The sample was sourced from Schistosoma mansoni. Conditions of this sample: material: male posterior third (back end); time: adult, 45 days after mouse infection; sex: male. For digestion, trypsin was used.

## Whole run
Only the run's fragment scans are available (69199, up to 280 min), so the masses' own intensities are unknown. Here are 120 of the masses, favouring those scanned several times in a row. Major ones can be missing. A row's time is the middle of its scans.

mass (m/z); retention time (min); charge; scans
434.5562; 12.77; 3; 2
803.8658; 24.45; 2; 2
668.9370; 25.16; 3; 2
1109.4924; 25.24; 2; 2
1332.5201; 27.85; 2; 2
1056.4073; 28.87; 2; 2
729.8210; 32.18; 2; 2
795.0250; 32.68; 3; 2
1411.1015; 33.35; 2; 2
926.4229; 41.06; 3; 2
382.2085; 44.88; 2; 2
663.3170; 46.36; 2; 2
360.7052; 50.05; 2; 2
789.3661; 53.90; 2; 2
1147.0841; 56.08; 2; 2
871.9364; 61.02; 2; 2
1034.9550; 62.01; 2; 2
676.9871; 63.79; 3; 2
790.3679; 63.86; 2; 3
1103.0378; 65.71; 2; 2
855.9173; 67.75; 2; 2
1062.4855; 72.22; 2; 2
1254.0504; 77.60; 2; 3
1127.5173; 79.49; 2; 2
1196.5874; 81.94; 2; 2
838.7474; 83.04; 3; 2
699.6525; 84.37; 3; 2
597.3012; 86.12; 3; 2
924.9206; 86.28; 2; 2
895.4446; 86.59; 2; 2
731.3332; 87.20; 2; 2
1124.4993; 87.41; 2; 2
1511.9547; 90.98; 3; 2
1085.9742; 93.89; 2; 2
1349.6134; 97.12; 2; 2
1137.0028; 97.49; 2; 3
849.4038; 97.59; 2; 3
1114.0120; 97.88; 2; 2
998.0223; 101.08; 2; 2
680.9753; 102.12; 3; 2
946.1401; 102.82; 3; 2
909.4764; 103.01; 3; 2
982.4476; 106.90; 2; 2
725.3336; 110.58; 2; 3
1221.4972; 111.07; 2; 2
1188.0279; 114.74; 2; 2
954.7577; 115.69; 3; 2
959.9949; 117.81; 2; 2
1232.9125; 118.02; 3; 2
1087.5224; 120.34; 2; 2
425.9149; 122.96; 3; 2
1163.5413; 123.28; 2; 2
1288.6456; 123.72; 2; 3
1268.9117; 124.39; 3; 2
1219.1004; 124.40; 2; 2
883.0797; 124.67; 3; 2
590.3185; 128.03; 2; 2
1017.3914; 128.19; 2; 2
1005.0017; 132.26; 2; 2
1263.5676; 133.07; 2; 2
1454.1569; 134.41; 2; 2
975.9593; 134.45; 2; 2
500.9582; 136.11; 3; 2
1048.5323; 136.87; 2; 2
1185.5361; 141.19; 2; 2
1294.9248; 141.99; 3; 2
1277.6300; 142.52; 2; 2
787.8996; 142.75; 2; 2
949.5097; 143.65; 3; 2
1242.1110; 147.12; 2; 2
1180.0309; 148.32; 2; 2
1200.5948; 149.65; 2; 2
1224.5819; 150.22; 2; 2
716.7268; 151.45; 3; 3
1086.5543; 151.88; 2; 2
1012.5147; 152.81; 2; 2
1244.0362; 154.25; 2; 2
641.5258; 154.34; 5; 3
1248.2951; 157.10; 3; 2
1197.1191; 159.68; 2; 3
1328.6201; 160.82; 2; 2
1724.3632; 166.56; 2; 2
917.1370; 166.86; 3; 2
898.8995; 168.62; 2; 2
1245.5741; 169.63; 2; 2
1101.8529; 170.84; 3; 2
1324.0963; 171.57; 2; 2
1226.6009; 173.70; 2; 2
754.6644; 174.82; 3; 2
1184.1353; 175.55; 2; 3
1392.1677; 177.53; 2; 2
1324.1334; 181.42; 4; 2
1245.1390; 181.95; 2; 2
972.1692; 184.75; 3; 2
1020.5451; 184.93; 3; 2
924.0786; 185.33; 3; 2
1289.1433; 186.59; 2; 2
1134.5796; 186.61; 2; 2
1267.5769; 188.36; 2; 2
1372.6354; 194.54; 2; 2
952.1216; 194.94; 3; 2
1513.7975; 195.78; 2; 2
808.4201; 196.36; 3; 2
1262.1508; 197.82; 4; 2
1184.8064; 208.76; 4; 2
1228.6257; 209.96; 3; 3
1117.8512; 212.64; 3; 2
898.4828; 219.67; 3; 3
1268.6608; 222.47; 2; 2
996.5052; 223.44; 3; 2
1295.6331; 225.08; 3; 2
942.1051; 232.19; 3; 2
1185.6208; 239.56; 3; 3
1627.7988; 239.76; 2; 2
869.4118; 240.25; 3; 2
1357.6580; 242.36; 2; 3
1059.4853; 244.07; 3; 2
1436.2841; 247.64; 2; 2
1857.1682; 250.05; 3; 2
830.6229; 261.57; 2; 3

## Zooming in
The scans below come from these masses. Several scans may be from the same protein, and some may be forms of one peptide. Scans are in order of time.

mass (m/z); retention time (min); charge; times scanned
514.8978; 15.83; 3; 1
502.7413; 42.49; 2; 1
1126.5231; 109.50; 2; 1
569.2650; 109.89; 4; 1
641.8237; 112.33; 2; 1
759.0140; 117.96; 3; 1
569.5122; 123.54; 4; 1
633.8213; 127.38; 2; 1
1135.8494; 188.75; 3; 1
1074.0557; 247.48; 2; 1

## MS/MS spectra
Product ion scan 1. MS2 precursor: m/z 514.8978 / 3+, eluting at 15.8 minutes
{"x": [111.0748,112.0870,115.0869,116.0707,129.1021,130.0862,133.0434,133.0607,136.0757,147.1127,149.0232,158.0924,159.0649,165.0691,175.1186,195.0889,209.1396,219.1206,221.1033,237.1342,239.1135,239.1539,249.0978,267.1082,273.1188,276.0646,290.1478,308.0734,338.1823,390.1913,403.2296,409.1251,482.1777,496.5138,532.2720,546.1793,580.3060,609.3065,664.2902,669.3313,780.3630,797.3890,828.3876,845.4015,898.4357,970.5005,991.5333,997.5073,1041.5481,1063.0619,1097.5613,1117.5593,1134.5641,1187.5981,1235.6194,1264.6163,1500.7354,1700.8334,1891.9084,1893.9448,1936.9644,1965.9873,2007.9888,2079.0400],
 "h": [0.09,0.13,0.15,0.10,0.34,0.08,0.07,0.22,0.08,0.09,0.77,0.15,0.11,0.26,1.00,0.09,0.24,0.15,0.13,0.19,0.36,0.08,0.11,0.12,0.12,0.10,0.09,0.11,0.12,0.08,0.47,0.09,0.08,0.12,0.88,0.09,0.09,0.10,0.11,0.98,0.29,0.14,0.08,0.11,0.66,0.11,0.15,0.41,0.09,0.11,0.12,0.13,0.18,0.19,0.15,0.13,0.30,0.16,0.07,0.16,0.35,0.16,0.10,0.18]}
Peptide call: M(ox)C(cam)THVTQHEIDR - 0.99
Ion assignments:
112.0870	R-NH3 immonium
133.0434	C(cam) immonium
158.0924	y1-NH3
175.1186	y1
209.1396	internal HV-CO
221.1033	internal TH-H2O
237.1342	internal HV
239.1135	internal TH
249.0978	internal HE-H2O
267.1082	internal HE
273.1188	y2-NH3
290.1478	y2
308.0734	b2
338.1823	internal THV
390.1913	y6-H2O(2+)
403.2296	y3
409.1251	b3
482.1777	b4-CH4SO
532.2720	y4
546.1793	b4
609.3065	y10-H2O(2+)
669.3313	y5
780.3630	y6-NH3
797.3890	y6
898.4357	y7
997.5073	y8
1134.5641	y9
1235.6194	y10

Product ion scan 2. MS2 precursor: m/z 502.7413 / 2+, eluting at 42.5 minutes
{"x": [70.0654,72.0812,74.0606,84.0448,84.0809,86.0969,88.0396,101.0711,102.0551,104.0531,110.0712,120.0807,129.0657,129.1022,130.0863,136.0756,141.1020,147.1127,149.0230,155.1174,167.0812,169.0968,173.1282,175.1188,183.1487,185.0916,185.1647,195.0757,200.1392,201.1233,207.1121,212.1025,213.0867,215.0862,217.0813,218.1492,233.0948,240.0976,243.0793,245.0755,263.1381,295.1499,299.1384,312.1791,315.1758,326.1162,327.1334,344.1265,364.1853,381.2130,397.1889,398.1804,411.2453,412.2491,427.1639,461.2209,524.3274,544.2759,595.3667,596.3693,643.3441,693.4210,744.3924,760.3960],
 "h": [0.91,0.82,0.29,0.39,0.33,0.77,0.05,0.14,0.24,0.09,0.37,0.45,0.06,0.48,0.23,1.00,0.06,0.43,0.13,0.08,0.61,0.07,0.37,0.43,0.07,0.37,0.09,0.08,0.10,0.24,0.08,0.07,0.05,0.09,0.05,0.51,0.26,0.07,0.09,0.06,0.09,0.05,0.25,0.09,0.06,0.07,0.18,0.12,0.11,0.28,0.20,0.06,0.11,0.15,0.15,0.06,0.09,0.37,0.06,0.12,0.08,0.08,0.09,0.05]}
Peptide call: EMTVYYAK - 0.99
Ion assignments:
72.0812	V immonium
74.0606	T immonium
84.0448	E-H2O immonium
84.0809	K-NH3 immonium
102.0551	a1
104.0531	M immonium
129.1022	y1-H2O
130.0863	y1-NH3
136.0756	Y immonium
147.1127	y1
200.1392	y2-H2O
201.1233	y2-NH3
218.1492	y2
233.0948	a2
243.0793	b2-H2O
344.1265	b3-H2O
364.1853	y3-NH3
381.2130	y3
544.2759	y4
643.3441	y5
744.3924	y6

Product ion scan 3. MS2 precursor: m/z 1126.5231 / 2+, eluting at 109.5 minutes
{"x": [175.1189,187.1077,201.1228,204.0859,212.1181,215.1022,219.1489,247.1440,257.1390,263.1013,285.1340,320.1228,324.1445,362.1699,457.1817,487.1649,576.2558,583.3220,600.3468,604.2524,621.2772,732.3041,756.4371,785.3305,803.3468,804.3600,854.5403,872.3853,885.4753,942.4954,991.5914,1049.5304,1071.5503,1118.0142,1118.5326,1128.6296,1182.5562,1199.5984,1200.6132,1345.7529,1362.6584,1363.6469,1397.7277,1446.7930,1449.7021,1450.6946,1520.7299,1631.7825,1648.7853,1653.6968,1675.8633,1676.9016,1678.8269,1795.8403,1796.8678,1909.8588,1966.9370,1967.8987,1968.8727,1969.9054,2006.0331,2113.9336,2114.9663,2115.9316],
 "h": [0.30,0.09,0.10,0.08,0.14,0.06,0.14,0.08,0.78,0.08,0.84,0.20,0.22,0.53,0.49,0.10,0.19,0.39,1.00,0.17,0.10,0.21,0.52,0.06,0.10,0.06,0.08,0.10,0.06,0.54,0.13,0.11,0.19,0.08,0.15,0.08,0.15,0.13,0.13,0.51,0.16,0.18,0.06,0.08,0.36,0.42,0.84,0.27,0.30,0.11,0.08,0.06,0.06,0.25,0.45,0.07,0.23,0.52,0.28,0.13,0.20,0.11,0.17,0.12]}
Peptide call: HFGDFQASYQEGEGVPSLQR - 0.99
Ion assignments:
175.1189	y1
201.1228	internal SL
257.1390	a2
263.1013	internal DF
285.1340	b2
320.1228	internal FGD
324.1445	b3-H2O
457.1817	b4
576.2558	a5
583.3220	y5-NH3
600.3468	y5
604.2524	b5
732.3041	b6
756.4371	y7
785.3305	b7-H2O
803.3468	b7
885.4753	y8
942.4954	y9
1071.5503	y10
1118.0142	p-NH3(2+)
1182.5562	y11-NH3
1199.5984	y11
1362.6584	y12
1449.7021	y13
1450.6946	y13 13C
1520.7299	y14
1631.7825	y15-NH3
1648.7853	y15
1795.8403	y16
1967.8987	y18
2114.9663	y19

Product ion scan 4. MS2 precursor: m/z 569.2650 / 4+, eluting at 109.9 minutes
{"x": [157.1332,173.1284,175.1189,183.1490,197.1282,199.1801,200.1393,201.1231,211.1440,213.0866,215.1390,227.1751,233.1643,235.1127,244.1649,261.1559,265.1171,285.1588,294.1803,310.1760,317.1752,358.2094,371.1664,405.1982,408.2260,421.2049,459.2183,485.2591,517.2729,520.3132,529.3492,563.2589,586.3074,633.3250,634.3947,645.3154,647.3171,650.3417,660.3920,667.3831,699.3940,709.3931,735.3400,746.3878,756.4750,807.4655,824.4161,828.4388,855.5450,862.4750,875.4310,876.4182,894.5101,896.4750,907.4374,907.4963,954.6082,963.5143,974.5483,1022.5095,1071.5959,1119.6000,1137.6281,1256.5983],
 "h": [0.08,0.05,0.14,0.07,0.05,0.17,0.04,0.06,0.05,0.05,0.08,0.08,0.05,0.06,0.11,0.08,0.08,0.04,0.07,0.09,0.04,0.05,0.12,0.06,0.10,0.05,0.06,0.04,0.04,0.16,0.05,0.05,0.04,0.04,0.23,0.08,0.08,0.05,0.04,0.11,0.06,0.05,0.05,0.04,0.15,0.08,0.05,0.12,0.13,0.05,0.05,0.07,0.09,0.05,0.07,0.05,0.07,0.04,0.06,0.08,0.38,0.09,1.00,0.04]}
Peptide call: YETEHNNGVAHFLEHMAFK - 0.90
Ion assignments:
265.1171	a2
294.1803	y2
633.3250	y5
875.4310	y7
876.4182	y15(2+)
1022.5095	y8

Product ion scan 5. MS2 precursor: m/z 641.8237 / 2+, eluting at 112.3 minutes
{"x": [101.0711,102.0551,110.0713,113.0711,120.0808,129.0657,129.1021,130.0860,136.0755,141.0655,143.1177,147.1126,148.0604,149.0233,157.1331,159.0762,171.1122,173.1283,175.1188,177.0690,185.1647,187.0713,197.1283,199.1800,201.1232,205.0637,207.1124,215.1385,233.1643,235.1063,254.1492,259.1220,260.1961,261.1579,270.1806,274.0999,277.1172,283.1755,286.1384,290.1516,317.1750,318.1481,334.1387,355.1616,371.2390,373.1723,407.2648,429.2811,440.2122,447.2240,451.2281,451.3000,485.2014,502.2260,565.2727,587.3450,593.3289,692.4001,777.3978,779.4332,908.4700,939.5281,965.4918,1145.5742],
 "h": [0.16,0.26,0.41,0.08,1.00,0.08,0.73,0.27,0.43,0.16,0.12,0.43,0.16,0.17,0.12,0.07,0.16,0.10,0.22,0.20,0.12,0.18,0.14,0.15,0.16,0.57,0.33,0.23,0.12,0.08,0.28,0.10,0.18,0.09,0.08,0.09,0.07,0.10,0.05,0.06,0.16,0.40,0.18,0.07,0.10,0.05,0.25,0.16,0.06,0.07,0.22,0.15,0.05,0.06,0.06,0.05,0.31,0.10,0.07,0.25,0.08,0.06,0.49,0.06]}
Peptide call: M(ox)GLGESVGEFLK - 0.99
Ion assignments:
102.0551	E immonium
120.0808	F immonium
129.1021	y1-H2O
130.0860	y1-NH3
141.0655	b2-CH4SO
147.1126	y1
177.0690	a2
205.0637	b2
254.1492	b3-CH4SO
260.1961	y2
286.1384	internal VGE
290.1516	a3
318.1481	b3
334.1387	internal GEF
373.1723	internal GESV
407.2648	y3
440.2122	b5-CH4SO
447.2240	internal GEFL
593.3289	y5
692.4001	y6
779.4332	y7
908.4700	y8
965.4918	y9

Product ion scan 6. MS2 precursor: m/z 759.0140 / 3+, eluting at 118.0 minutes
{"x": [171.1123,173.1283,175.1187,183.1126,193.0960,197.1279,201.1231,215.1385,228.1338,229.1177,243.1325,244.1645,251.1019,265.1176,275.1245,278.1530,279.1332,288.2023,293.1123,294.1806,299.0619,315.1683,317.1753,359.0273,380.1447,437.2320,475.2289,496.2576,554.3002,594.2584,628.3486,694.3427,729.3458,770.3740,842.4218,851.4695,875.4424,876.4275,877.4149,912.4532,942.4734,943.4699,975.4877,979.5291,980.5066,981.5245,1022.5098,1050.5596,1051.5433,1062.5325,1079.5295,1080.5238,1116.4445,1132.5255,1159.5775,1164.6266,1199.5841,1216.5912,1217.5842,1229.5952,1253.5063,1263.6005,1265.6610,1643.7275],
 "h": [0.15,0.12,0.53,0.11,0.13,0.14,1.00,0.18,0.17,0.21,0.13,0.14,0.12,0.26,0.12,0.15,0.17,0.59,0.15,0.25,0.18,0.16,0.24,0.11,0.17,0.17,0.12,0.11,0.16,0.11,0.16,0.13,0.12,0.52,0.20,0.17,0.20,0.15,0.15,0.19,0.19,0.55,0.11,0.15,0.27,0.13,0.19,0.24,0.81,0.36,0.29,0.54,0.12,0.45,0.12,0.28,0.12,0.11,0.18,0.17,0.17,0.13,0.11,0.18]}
Compared with scan 4, the neutral mass is about 0.99 Da heavier. The peaks in common include scan 4's y2, y7 and y8.
Peptide call: YETEHNN(deam)GVAHFLEHMAFK - 0.55; else YETEHN(deam)NGVAHFLEHMAFK - 0.15; else YETEHNNGVAHFLEHMAFK selected as M+1 - 0.05; else anything else - 0.25
Ion assignments, taking the likeliest candidate:
183.1126	y3(2+)
265.1176	a2
293.1123	b2
294.1806	y2
496.2576	y4
875.4424	y7
1022.5098	y8
1159.5775	y9
1253.5063	b11

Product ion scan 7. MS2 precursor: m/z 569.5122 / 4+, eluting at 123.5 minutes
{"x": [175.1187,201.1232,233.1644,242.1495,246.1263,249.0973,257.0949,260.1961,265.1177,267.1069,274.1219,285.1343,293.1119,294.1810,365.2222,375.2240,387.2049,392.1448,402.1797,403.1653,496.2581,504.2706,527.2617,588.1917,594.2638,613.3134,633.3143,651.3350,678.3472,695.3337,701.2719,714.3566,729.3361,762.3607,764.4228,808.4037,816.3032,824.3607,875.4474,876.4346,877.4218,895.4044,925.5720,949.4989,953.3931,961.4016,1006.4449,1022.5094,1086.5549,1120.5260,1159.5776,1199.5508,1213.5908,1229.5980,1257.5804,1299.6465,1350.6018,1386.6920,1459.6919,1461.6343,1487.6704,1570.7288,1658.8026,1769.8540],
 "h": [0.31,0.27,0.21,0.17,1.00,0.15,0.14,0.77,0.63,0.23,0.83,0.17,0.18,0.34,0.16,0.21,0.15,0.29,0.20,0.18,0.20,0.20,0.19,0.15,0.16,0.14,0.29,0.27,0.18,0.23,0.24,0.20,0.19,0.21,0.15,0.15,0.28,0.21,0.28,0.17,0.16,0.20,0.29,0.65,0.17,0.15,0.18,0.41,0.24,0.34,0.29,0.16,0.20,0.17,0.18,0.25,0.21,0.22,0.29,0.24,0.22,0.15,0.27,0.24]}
Against scan 4, the neutral mass is about 0.99 Da heavier. The peaks in common include that scan's y2, y5, y7 and y8.
Peptide call: YETEHNN(deam)GVAHFLEHMAFK - 0.70; else YETEHN(deam)NGVAHFLEHMAFK - 0.15; else YETEHNNGVAHFLEHMAFK selected as M+1 - 0.10
Ion assignments, taking the likeliest candidate:
265.1177	a2
293.1119	b2
294.1810	y2
365.2222	y3
496.2581	y4
527.2617	internal HFLE
633.3143	y5
762.3607	y6
808.4037	y14(2+)
875.4474	y7
1022.5094	y8
1159.5776	y9
1213.5908	y10-NH3
1386.6920	y12

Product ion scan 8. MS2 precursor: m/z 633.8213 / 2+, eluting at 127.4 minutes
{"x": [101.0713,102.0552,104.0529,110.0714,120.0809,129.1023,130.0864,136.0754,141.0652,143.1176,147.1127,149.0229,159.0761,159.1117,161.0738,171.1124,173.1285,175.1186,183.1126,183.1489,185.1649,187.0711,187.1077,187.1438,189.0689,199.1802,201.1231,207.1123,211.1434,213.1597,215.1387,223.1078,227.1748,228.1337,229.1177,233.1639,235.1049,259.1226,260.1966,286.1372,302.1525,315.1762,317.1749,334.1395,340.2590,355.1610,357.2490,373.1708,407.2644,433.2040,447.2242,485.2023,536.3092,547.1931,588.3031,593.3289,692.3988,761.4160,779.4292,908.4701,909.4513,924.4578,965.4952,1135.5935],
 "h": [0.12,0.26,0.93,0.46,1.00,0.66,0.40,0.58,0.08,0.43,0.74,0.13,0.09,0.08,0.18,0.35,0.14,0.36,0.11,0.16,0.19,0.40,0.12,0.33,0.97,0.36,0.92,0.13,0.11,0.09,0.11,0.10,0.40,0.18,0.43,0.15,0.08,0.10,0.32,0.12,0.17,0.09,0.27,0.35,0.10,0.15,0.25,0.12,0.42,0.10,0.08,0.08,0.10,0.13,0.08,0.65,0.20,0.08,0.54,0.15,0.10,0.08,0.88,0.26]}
Relative to scan 5, the neutral mass is about 16.00 Da lighter. The peaks in common include scan 5's y1, y2, y3, y5, y6, y7, y8 and y9.
Peptide call: MGLGESVGEFLK - 0.99
Ion assignments:
102.0552	E immonium
104.0529	M immonium
120.0809	F immonium
129.1023	y1-H2O
130.0864	y1-NH3
143.1176	internal GL-CO
147.1127	y1
159.0761	internal GE-CO
159.1117	internal SV-CO
161.0738	a2
171.1124	internal GL
187.0711	internal GE
187.1077	internal SV
189.0689	b2
228.1337	internal GLG
260.1966	y2
286.1372	internal VGE
302.1525	b3
334.1395	internal GEF
373.1708	internal GESV
407.2644	y3
447.2242	internal GEFL
536.3092	y4
593.3289	y5
692.3988	y6
761.4160	y7-H2O
779.4292	y7
908.4701	y8
965.4952	y9
1135.5935	y11

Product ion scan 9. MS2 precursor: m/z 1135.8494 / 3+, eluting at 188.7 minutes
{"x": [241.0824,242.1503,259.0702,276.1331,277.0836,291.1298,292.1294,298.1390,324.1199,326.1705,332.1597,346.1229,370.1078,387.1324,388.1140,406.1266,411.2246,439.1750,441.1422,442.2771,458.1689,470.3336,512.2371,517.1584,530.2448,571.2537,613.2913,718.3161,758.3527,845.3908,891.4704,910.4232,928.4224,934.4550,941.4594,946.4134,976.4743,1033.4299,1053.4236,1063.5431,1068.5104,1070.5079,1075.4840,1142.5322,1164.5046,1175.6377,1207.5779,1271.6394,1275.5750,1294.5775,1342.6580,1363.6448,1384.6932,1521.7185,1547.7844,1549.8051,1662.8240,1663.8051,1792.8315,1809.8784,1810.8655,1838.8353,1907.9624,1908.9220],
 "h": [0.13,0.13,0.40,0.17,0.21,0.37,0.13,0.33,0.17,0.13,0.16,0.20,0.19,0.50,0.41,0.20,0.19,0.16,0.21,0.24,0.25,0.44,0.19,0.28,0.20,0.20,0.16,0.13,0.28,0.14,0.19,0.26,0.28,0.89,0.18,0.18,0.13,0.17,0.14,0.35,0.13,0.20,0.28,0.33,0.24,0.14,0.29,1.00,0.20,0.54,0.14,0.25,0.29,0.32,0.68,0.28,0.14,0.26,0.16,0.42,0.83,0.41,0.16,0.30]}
Peptide call: EM(ox)EEIESNYQEVVFDYLHATAYQGTPLGR - 0.90
Ion assignments:
259.0702	b2-H2O
277.0836	b2
388.1140	b3-H2O
406.1266	b3
442.2771	y4
517.1584	b4-H2O
891.4704	y8
1063.5431	y10
1271.6394	y12
1547.7844	y14
1662.8240	y15
1792.8315	y16-NH3
1809.8784	y16
1908.9220	y17

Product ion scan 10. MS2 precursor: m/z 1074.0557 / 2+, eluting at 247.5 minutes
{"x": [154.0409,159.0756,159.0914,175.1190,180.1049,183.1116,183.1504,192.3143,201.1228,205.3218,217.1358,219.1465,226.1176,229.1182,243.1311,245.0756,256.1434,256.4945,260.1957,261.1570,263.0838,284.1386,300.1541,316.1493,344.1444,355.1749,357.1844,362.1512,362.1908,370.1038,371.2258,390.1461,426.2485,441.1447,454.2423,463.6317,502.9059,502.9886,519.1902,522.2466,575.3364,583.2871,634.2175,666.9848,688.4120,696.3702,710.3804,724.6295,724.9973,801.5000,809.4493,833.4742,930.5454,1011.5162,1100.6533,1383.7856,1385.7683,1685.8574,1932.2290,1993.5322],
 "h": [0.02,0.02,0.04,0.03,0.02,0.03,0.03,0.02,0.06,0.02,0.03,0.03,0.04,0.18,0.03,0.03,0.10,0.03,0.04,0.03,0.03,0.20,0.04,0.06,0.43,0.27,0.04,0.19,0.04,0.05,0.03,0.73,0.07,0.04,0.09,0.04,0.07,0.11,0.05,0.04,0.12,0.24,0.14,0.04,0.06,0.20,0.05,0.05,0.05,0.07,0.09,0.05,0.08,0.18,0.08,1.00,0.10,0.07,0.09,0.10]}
Peptide call: C(cam)FVEDLPWAVELLSDILK - 0.90
Ion assignments:
159.0914	W immonium
260.1957	y2
300.1541	internal AVE
316.1493	internal LSD
344.1444	internal VED
355.1749	internal PWA
454.2423	internal PWAV
575.3364	y5
583.2871	internal PWAVE
688.4120	y6
696.3702	internal PWAVEL
801.5000	y7
930.5454	y8
1100.6533	y10
1383.7856	y12

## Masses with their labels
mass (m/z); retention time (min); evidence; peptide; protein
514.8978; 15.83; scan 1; M(ox)C(cam)THVTQHEIDR; Mitochondrial-processing peptidase subunit beta (A0A3Q0KC72)
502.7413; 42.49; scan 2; EMTVYYAK; Mitochondrial-processing peptidase subunit beta (A0A3Q0KC72)
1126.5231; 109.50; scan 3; HFGDFQASYQEGEGVPSLQR; Mitochondrial-processing peptidase subunit beta (A0A3Q0KC72)
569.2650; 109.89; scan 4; YETEHNNGVAHFLEHMAFK; Mitochondrial-processing peptidase subunit beta (A0A3Q0KC72)
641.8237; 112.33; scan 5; M(ox)GLGESVGEFLK; Mitochondrial-processing peptidase subunit beta (A0A3Q0KC72)
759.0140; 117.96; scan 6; YETEHNN(deam)GVAHFLEHMAFK (uncertain); Mitochondrial-processing peptidase subunit beta (A0A3Q0KC72), if the peptide is right
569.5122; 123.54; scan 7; YETEHNN(deam)GVAHFLEHMAFK (modification uncertain); Mitochondrial-processing peptidase subunit beta (A0A3Q0KC72)
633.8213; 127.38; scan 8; MGLGESVGEFLK; Mitochondrial-processing peptidase subunit beta (A0A3Q0KC72)
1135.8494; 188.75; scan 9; EM(ox)EEIESNYQEVVFDYLHATAYQGTPLGR; Mitochondrial-processing peptidase subunit beta (A0A3Q0KC72)
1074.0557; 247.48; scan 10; C(cam)FVEDLPWAVELLSDILK; Mitochondrial-processing peptidase subunit beta (A0A3Q0KC72)

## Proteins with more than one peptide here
- Scans 1, 2, 3, 4, 5, 7, 8, 9 and 10: 7 peptides of Mitochondrial-processing peptidase subunit beta (A0A3Q0KC72). These scans cover residues 74-92, 120-145, 164-192, 242-261, 357-368 and 373-384 of its 474 residues. Scan 6 may belong here too.